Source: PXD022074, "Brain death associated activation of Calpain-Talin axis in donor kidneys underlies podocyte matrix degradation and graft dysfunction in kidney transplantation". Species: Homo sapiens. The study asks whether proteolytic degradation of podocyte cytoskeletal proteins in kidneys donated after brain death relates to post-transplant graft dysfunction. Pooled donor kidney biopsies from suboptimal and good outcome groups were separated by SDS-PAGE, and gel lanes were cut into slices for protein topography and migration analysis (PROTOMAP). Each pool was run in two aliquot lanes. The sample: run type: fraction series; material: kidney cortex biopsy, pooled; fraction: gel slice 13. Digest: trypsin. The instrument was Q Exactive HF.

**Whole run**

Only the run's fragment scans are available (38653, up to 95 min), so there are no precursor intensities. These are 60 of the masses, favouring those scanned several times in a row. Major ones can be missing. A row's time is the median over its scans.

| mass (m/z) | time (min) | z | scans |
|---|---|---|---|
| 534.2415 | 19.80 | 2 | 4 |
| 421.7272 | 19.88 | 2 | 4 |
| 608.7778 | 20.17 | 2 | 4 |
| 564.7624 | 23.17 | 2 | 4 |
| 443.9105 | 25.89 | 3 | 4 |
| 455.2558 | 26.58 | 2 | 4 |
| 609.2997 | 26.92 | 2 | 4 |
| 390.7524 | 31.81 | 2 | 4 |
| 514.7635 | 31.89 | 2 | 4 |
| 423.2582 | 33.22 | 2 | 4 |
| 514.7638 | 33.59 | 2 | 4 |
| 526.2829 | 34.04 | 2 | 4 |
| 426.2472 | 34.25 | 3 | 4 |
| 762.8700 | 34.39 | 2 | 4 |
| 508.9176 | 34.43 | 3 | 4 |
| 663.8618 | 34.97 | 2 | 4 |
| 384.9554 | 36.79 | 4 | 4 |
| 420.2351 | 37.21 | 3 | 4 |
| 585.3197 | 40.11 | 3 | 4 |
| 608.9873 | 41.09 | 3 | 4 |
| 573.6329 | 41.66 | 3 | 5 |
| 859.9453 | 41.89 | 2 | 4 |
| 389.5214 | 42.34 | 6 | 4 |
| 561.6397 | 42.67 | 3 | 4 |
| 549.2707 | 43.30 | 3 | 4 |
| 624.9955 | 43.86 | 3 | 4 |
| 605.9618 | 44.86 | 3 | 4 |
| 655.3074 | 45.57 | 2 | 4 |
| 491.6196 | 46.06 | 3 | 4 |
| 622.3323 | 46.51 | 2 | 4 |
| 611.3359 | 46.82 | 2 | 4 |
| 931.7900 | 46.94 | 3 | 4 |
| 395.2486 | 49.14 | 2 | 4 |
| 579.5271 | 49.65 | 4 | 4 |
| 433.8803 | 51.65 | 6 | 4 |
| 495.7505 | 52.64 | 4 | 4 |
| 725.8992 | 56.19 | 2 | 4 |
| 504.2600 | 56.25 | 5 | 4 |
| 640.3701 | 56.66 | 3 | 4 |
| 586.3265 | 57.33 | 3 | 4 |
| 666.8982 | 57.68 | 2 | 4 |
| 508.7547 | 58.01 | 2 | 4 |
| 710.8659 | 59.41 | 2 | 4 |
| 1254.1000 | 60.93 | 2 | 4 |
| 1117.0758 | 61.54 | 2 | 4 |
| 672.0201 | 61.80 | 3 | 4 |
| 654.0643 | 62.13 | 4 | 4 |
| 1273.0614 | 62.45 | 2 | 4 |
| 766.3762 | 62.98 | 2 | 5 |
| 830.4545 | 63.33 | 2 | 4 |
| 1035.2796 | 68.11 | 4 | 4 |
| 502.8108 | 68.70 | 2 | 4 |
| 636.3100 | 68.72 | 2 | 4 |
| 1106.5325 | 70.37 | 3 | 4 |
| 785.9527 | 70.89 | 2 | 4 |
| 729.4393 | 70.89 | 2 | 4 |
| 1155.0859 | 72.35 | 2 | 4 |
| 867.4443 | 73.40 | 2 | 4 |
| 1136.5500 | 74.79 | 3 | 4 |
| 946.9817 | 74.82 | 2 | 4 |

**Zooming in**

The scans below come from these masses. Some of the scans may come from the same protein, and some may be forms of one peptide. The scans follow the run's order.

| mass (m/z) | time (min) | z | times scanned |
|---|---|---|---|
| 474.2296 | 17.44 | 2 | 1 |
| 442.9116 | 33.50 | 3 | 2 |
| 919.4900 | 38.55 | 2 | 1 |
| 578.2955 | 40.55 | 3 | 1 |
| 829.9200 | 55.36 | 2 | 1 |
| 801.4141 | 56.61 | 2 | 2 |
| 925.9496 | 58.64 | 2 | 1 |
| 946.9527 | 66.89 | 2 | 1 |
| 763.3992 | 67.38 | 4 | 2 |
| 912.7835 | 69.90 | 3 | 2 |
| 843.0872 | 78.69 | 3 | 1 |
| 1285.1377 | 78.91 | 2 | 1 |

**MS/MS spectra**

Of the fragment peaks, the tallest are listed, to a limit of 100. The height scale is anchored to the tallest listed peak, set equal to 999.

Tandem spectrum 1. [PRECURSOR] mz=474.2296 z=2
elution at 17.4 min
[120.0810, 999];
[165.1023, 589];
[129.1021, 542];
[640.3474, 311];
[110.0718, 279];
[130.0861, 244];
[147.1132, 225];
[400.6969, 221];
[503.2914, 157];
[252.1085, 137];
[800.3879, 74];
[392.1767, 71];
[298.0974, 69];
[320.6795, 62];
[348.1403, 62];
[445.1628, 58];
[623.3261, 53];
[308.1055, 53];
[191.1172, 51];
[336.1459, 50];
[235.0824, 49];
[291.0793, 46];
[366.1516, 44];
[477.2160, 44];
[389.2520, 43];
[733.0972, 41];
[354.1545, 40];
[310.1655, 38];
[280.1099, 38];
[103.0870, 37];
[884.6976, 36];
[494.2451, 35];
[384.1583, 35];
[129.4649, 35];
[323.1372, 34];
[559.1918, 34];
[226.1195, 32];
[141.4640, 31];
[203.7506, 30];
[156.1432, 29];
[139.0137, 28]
Rank 1: FC[Carbamidomethyl]HNNKK
Confidence: almost certain
Peak assignments: 110.0718 Imm-H, 120.0810 Imm-F, 129.1021 y1-H2O+, 130.0861 y1-NH3+, 147.1132 y1+, 252.1085 internal-HN, 280.1099 b4++, 298.0974 internal-C[Carbamidomethyl]H, 308.1055 b2+, 320.6795 y5++, 366.1516 internal-HNN, 389.2520 y3+, 392.1767 b6-H2O++, 400.6969 y6++, 445.1628 b3+, 494.2451 internal-HNNK, 503.2914 y4+, 623.3261 y5-NH3+, 640.3474 y5+, 800.3879 y6+

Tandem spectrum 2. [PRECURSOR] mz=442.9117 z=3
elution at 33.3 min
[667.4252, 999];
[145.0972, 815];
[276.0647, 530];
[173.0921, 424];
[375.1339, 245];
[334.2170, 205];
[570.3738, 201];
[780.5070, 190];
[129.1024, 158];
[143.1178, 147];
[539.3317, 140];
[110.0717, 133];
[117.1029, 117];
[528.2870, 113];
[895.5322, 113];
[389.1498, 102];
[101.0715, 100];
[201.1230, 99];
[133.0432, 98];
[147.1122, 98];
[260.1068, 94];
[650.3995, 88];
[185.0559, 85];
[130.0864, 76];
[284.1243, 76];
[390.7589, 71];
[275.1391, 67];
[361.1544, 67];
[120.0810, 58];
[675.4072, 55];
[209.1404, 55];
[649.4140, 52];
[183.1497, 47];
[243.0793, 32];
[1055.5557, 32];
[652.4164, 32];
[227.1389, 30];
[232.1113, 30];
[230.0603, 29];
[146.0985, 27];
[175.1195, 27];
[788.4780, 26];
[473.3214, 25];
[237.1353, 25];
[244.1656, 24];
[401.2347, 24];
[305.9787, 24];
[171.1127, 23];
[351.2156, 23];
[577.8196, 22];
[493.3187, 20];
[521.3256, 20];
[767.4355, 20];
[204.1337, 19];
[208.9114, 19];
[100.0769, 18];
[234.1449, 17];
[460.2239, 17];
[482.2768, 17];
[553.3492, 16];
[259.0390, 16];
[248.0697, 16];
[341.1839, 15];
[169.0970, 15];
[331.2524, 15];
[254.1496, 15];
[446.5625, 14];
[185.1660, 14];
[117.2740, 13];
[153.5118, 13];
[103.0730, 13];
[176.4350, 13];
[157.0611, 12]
Rank 1: TAVC[Carbamidomethyl]DIPPRGLK
Confidence: almost certain
Peak assignments: 129.1024 y1-H2O+, 130.0864 y1-NH3+, 133.0432 Imm-C(cam), 143.1178 internal-AV-CO, 145.0972 a2+, 146.0985 a2+ iso1, 147.1122 y1+, 171.1127 internal-AV, 173.0921 b2+, 232.1113 internal-VC[Carbamidomethyl]-CO, 244.1656 a3+, 248.0697 internal-C[Carbamidomethyl]D-CO, 254.1496 b3-H2O+, 260.1068 internal-VC[Carbamidomethyl], 276.0647 internal-C[Carbamidomethyl]D, 334.2170 y6++, 351.2156 internal-PPR, 375.1339 internal-VC[Carbamidomethyl]D, 389.1498 internal-C[Carbamidomethyl]DI, 390.7589 y7++, 473.3214 y4+, 528.2870 y9++, 553.3492 y5-NH3+, 570.3738 y5+, 577.8196 y10++, 650.3995 y6-NH3+, 667.4252 y6+, 780.5070 y7+, 895.5322 y8+, 1055.5557 y9+

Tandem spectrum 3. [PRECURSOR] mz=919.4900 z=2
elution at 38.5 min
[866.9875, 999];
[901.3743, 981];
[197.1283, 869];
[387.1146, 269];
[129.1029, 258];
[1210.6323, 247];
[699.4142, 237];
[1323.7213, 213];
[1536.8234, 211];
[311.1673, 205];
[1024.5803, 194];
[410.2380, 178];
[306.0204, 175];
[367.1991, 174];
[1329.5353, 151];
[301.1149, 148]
Rank 1: KPPSGIARPSTSGSFGYK via the M+1 peak
Confidence: about even
Peak assignments: 129.1029 y1-H2O+, 367.1991 y3+, 410.2380 b4+, 1323.7213 b14+

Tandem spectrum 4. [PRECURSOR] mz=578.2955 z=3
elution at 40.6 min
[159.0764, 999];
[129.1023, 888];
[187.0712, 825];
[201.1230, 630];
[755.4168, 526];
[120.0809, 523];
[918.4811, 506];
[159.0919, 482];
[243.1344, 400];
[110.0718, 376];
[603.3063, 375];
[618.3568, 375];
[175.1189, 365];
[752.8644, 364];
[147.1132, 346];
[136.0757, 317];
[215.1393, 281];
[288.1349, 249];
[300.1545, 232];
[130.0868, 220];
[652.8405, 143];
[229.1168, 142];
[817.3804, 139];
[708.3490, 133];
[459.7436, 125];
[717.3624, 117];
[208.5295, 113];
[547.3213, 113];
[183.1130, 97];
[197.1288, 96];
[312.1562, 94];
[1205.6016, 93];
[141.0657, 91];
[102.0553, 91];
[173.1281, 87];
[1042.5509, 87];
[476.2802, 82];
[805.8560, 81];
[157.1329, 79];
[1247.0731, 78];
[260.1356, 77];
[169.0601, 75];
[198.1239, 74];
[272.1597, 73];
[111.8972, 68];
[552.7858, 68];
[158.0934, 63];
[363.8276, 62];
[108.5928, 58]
Rank 1: DALEVTWYHAANSKK
Confidence: almost certain
Peak assignments: 102.0553 Imm-E, 110.0718 Imm-H, 129.1023 y1-H2O+, 130.0868 y1-NH3+, 136.0757 Imm-Y, 147.1132 y1+, 159.0764 a2+, 159.0919 Imm-W, 169.0601 b2-H2O+, 173.1281 internal-VT-CO, 183.1130 internal-VT-H2O, 187.0712 b2+, 201.1230 internal-VT, 215.1393 internal-LE-CO, 229.1168 internal-EV, 243.1344 internal-LE, 272.1597 a3+, 288.1349 internal-TW, 300.1545 b3+, 459.7436 y8++, 476.2802 y4+, 547.3213 y5+, 552.7858 y9++, 603.3063 y10++, 618.3568 y6+, 652.8405 y11++, 708.3490 y12-H2O++, 717.3624 y12++, 755.4168 y7+, 918.4811 y8+, 1205.6016 y10+

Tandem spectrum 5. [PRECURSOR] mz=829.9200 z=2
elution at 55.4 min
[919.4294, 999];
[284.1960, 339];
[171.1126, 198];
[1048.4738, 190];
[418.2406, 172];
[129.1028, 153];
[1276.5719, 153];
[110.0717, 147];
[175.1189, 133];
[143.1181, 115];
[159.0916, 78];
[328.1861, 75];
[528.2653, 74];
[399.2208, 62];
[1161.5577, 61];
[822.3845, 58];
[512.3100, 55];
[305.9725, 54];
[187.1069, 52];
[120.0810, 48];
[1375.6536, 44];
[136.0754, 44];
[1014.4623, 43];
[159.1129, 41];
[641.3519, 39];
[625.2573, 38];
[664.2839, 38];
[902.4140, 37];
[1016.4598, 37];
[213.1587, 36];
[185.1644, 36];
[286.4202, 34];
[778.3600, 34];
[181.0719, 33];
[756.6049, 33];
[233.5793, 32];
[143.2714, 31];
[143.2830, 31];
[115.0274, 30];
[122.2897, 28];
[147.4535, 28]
Rank 1: AVLVDLEPGTM[Carbamidomethyl]DSVR
Confidence: less likely
Next best: AVLVDLEPGTMD[Carbamidomethyl]SVR (less likely)
Peak assignments, taking the likeliest candidate: 143.1181 a2+, 159.1129 internal-SV-CO, 171.1126 b2+, 175.1189 y1+, 185.1644 internal-VL-CO, 187.1069 internal-SV, 213.1587 internal-VL, 284.1960 b3+, 328.1861 internal-LVD, 822.3845 y7+, 919.4294 y8+, 1048.4738 y9+, 1161.5577 y10+, 1375.6536 y12+

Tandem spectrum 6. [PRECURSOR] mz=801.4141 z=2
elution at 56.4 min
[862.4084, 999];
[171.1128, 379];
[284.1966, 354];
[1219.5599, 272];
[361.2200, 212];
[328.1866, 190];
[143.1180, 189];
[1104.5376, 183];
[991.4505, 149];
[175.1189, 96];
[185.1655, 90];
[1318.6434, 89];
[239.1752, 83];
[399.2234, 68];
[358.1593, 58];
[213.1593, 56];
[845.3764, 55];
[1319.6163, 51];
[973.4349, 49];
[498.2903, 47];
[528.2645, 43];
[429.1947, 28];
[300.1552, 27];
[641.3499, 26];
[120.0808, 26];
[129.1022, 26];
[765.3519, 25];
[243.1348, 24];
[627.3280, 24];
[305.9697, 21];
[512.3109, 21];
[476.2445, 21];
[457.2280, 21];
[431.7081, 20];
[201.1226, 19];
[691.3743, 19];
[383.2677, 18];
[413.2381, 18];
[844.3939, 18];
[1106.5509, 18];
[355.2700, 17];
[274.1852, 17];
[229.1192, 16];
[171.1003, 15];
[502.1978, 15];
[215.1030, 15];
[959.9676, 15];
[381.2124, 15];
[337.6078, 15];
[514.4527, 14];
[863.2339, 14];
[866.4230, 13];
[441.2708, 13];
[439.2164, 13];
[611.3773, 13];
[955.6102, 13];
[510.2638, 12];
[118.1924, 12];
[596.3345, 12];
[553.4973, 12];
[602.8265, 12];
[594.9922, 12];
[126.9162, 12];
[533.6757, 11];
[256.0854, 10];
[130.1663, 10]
Rank 1: AVLVDLEPGTMDSVR
Confidence: almost certain
Peak assignments: 143.1180 a2+, 171.1128 b2+, 175.1189 y1+, 185.1655 internal-VL-CO, 201.1226 internal-DL-CO, 213.1593 internal-VL, 215.1030 internal-VD, 229.1192 internal-DL, 243.1348 internal-LE, 274.1852 y2+, 284.1966 b3+, 328.1866 internal-LVD, 355.2700 a4+, 358.1593 internal-DLE, 361.2200 y3+, 383.2677 b4+, 431.7081 y8++, 441.2708 internal-LVDL, 457.2280 internal-VDLE, 476.2445 y4+, 498.2903 b5+, 502.1978 internal-PGTMD, 611.3773 b6+, 765.3519 y7+, 844.3939 y8-H2O+, 845.3764 y8-NH3+, 862.4084 y8+, 973.4349 y9-H2O+, 991.4505 y9+, 1104.5376 y10+, 1219.5599 y11+, 1318.6434 y12+

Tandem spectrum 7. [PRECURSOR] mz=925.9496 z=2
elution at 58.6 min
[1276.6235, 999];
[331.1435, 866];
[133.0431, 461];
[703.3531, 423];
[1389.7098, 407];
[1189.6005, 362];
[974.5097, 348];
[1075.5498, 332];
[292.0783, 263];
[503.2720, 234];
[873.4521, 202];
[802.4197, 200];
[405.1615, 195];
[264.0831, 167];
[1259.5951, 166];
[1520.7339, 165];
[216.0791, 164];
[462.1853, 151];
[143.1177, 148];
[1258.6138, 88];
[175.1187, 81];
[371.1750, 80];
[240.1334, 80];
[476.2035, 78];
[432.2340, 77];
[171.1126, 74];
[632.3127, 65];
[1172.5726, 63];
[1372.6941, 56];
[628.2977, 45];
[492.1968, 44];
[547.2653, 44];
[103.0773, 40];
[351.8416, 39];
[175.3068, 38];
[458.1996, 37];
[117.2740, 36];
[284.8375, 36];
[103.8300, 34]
Rank 1: AVC[Carbamidomethyl]MLSNTTAVAEAWAR
Confidence: almost certain
Peak assignments: 133.0431 Imm-C(cam), 143.1177 a2+, 171.1126 b2+, 175.1187 y1+, 264.0831 internal-C[Carbamidomethyl]M-CO, 292.0783 internal-C[Carbamidomethyl]M, 331.1435 b3+, 405.1615 internal-C[Carbamidomethyl]ML, 432.2340 y3+, 458.1996 internal-AEAW, 462.1853 b4+, 492.1968 internal-C[Carbamidomethyl]MLS, 503.2720 y4+, 632.3127 y5+, 703.3531 y6+, 802.4197 y7+, 873.4521 y8+, 974.5097 y9+, 1075.5498 y10+, 1172.5726 y11-NH3+, 1189.6005 y11+, 1258.6138 y12-H2O+, 1259.5951 y12-NH3+, 1276.6235 y12+, 1372.6941 y13-NH3+, 1389.7098 y13+, 1520.7339 y14+

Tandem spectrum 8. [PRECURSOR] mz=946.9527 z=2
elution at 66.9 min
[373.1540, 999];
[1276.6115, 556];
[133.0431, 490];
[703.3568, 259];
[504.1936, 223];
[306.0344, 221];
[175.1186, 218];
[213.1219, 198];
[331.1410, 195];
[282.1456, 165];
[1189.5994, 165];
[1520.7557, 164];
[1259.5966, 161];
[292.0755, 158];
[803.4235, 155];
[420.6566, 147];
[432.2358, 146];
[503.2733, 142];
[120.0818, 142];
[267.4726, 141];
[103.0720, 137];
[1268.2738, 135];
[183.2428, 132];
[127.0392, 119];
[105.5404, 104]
Relative to scan 7, the neutral mass is about 42.01 Da heavier. Shared peaks include that scan's y1+, y3+, y4+, y6+, y11+, y12+ and y14+. Shifted by that mass: scan 7's b2+ to 213.1219, b3+ to 373.1540, b4+ to 504.1936.
Rank 1: [Acetyl]-AVC[Carbamidomethyl]MLSNTTAVAEAWAR
Confidence: highly likely
Peak assignments: 133.0431 Imm-C(cam), 175.1186 y1+, 213.1219 b2+, 373.1540 b3+, 432.2358 y3+, 503.2733 y4+, 504.1936 b4+, 703.3568 y6+, 1189.5994 y11+, 1259.5966 y12-NH3+, 1276.6115 y12+, 1520.7557 y14+

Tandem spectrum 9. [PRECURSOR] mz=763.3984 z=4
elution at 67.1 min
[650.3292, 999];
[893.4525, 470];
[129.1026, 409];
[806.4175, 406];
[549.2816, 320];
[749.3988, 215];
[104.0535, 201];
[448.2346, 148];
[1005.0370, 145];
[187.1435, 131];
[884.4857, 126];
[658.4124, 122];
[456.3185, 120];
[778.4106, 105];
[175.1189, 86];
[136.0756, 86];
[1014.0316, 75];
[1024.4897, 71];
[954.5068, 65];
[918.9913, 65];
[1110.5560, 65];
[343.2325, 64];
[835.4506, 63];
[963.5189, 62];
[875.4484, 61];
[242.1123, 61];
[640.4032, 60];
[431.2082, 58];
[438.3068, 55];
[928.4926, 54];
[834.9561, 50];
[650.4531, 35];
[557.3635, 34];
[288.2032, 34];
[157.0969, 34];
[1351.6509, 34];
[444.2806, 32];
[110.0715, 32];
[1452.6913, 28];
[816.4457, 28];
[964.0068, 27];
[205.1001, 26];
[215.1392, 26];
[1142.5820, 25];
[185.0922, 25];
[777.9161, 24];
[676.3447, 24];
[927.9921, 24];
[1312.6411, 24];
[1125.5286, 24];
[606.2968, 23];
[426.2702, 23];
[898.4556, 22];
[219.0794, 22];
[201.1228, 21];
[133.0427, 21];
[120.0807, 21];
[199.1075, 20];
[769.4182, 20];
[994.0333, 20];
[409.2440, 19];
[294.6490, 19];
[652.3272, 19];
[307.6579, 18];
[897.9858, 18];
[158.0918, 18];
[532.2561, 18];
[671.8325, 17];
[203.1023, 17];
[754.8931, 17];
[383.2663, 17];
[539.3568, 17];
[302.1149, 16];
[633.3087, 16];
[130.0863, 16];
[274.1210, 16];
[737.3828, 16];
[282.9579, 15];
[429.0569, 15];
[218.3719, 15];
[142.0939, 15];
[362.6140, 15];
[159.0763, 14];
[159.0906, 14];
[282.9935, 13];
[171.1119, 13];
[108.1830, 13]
Rank 1: TLKLTTPTYGDLNHLVSATMSGVTTC[Carbamidomethyl]LR
Confidence: almost certain
Peak assignments: 104.0535 Imm-M, 110.0715 Imm-H, 129.1026 internal-GV-CO, 133.0427 Imm-C(cam), 136.0756 Imm-Y, 157.0969 internal-GV, 158.0918 y1-NH3+, 159.0763 internal-SA, 171.1119 internal-TP-CO, 175.1189 y1+, 185.0922 internal-TT-H2O, 187.1435 a2+, 199.1075 internal-TP, 201.1228 internal-VT, 203.1023 internal-TT, 215.1392 b2+, 219.0794 internal-MS, 274.1210 internal-C[Carbamidomethyl]L, 288.2032 y2+, 343.2325 b3+, 431.2082 y3-NH3+, 438.3068 b4-H2O+, 444.2806 internal-KLTT, 448.2346 y3+, 456.3185 b4+, 532.2561 y4-NH3+, 539.3568 b5-H2O+, 549.2816 y4+, 557.3635 b5+, 633.3087 y5-NH3+, 640.4032 b6-H2O+, 650.3292 y5+, 658.4124 b6+, 749.3988 y6+, 778.4106 b14++, 806.4175 y7+, 834.9561 b15++, 835.4506 b15++ iso1, 875.4484 y8-H2O+, 884.4857 b16++, 893.4525 y8+, 918.9913 b17-H2O++, 927.9921 b17++, 954.5068 b18-H2O++, 963.5189 b18++, 1005.0370 b19-H2O++, 1024.4897 y9+, 1125.5286 y10+, 1142.5820 b22-H2O++

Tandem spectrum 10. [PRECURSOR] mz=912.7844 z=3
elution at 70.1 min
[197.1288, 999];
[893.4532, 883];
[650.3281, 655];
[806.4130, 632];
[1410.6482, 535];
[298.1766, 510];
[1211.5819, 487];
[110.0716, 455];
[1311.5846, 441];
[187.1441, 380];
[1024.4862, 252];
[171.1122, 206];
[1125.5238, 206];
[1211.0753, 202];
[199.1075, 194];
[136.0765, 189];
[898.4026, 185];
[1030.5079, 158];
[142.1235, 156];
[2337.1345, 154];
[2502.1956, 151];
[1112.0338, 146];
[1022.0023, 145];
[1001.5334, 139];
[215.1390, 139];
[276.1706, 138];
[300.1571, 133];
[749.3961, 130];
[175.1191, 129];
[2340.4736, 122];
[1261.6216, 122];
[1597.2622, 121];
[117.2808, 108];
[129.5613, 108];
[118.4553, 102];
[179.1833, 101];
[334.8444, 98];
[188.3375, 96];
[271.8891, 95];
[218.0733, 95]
Compared with scan 9, this peptide measures about 314.23 Da lighter. The peaks in common include that scan's y1+, y5+, y6+, y7+, y8+, y9+ and y10+.
Rank 1: LTTPTYGDLNHLVS[Formyl]ATMSGVTTC[Carbamidomethyl]LR
Confidence: highly likely
Peak assignments: 110.0716 Imm-H, 136.0765 Imm-Y, 171.1122 internal-TP-CO, 175.1191 y1+, 187.1441 a2+, 197.1288 b2-H2O+, 199.1075 internal-TP, 215.1390 b2+, 298.1766 b3-H2O+, 300.1571 internal-TTP, 650.3281 y5+, 749.3961 y6+, 806.4130 y7+, 893.4532 y8+, 1022.0023 y19-NH3++, 1024.4862 y9+, 1030.5079 y19++, 1112.0338 y20++, 1125.5238 y10+, 1211.0753 y22++, 1211.5819 y22++ iso1, 1261.6216 y23++, 1311.5846 y12+, 1410.6482 y13+

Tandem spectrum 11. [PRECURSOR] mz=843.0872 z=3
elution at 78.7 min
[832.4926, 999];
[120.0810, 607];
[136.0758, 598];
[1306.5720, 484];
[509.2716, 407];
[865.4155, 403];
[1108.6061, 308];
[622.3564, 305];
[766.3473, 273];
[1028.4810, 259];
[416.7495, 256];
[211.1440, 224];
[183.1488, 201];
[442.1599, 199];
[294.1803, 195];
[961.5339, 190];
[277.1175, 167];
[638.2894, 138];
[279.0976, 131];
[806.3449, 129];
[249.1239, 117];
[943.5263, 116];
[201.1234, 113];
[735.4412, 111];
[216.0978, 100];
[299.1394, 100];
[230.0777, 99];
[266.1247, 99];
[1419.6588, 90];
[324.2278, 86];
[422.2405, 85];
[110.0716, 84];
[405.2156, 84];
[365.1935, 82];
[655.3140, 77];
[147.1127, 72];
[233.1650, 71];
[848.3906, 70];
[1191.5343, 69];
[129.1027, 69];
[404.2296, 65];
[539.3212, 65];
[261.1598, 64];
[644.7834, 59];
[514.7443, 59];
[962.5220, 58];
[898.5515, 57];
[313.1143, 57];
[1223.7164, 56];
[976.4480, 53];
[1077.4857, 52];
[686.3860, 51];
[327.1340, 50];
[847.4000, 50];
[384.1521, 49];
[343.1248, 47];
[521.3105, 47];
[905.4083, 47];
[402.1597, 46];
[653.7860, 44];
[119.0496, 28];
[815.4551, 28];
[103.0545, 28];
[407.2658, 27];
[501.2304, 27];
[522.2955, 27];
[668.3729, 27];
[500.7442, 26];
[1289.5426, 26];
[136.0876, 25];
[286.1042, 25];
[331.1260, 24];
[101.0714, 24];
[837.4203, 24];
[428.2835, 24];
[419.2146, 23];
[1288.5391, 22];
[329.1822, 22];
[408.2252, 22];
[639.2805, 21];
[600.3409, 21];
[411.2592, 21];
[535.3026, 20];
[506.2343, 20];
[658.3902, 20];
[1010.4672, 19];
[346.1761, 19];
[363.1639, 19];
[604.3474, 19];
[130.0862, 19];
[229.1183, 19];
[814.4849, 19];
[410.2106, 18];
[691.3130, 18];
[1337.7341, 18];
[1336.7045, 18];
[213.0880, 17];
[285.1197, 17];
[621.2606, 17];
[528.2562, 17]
Rank 1: DNTAVHQVYYDIFEPLLSQFK
Confidence: almost certain
Peak assignments: 101.0714 Imm-Q, 110.0716 Imm-H, 120.0810 Imm-F, 129.1027 y1-H2O+, 130.0862 y1-NH3+, 136.0758 Imm-Y, 147.1127 y1+, 183.1488 internal-PL-CO, 201.1234 internal-LS, 211.1440 internal-PL, 216.0978 internal-NT, 229.1183 internal-DI, 230.0777 b2+, 233.1650 internal-IF-CO, 249.1239 internal-FE-CO, 261.1598 internal-IF, 266.1247 internal-HQ, 277.1175 internal-FE, 279.0976 internal-YD, 294.1803 y2+, 299.1394 internal-YY-CO, 313.1143 b3-H2O+, 324.2278 internal-PLL, 327.1340 internal-YY, 329.1822 internal-LSQ, 331.1260 b3+, 363.1639 internal-SQF, 365.1935 internal-VHQ, 384.1521 b4-H2O+, 402.1597 b4+, 404.2296 y3-H2O+, 405.2156 y3-NH3+, 411.2592 internal-PLLS, 416.7495 y7++, 422.2405 y3+, 442.1599 internal-YYD, 501.2304 b5+, 506.2343 b9-NH3++, 509.2716 y4+, 514.7443 b9++, 528.2562 internal-HQVY, 539.3212 internal-PLLSQ, 604.3474 y5-H2O+, 621.2606 b6-NH3+, 622.3564 y5+, 638.2894 b6+, 644.7834 b11-H2O++, 653.7860 b11++, 686.3860 internal-PLLSQF, 735.4412 y6+, 766.3473 b7+, 814.4849 y7-H2O+, 832.4926 y7+, 837.4203 p-NH3+++, 847.4000 b8-H2O+, 848.3906 b14++, 865.4155 b8+, 943.5263 y8-H2O+, 961.5339 y8+, 1010.4672 b9-H2O+, 1028.4810 b9+, 1108.6061 y9+, 1191.5343 b10+, 1289.5426 b11-NH3+, 1306.5720 b11+, 1336.7045 y11+, 1419.6588 b12+

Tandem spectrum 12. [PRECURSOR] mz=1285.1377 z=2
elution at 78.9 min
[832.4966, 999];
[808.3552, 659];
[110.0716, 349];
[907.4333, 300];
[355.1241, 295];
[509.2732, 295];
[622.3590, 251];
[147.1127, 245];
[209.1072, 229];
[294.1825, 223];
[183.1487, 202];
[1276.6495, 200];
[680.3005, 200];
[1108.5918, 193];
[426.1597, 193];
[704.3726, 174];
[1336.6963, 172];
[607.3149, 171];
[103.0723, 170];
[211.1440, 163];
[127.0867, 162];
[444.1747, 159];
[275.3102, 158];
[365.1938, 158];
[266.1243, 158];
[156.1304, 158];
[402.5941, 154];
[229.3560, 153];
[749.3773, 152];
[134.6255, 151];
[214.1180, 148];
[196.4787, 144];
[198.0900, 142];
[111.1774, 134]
Relative to scan 11, the neutral mass is about 42.02 Da heavier. Recurring here: scan 11's y1+, y2+, y4+, y5+, y7+ and y9+. Shifted by that mass: that scan's b4+ to 444.1747, b6+ to 680.3005, b7+ to 808.3552, b8+ to 907.4333.
Rank 1: [Acetyl]-DNTAVHQVYYDIFEPLLSQFK
Confidence: highly likely
Peak assignments: 110.0716 Imm-H, 147.1127 y1+, 183.1487 internal-PL-CO, 211.1440 internal-PL, 266.1243 internal-HQ, 294.1825 y2+, 355.1241 b3-H2O+, 365.1938 internal-VHQ, 426.1597 b4-H2O+, 444.1747 b4+, 509.2732 y4+, 622.3590 y5+, 680.3005 b6+, 808.3552 b7+, 832.4966 y7+, 907.4333 b8+, 1108.5918 y9+

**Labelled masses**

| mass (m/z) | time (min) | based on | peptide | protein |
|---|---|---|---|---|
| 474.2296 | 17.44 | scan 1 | FC[Carbamidomethyl]HNNKK | EIF5 |
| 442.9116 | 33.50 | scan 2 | TAVC[Carbamidomethyl]DIPPRGLK | TUBB4B (or a close relative) |
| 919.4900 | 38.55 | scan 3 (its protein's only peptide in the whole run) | KPPSGIARPSTSGSFGYK via the M+1 peak (uncertain) | NAV1, if the peptide is right (rests on one peptide) |
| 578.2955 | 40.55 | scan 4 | DALEVTWYHAANSKK | FAM151A |
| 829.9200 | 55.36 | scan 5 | AVLVDLEPGTM[Carbamidomethyl]DSVR (only a guess) | TUBB4B (or a close relative), if the peptide is right |
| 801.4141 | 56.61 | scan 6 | AVLVDLEPGTMDSVR | TUBB4B (or a close relative) |
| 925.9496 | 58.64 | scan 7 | AVC[Carbamidomethyl]MLSNTTAVAEAWAR | TUBA1C |
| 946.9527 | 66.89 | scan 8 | [Acetyl]-AVC[Carbamidomethyl]MLSNTTAVAEAWAR | TUBA1C |
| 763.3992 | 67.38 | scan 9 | TLKLTTPTYGDLNHLVSATMSGVTTC[Carbamidomethyl]LR | TUBB4B (or a close relative) |
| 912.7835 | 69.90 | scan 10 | LTTPTYGDLNHLVS[Formyl]ATMSGVTTC[Carbamidomethyl]LR | TUBB4B (or a close relative) |
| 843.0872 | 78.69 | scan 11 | DNTAVHQVYYDIFEPLLSQFK | FAM151A |
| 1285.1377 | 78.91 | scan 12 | [Acetyl]-DNTAVHQVYYDIFEPLLSQFK | FAM151A |

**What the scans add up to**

- Scans 2, 6, 9 and 10: 4 peptides of Tubulin beta-4B chain (TUBB4B, P68371). These scans cover residues 63-77, 214-241 and 351-362 of its 445 residues. Each could also come from a close relative. Scan 5 may belong here too.
- Scans 4, 11 and 12: 2 peptides of Protein FAM151A (FAM151A, Q8WW52). These scans cover residues 66-80 and 290-310 of its 585 residues.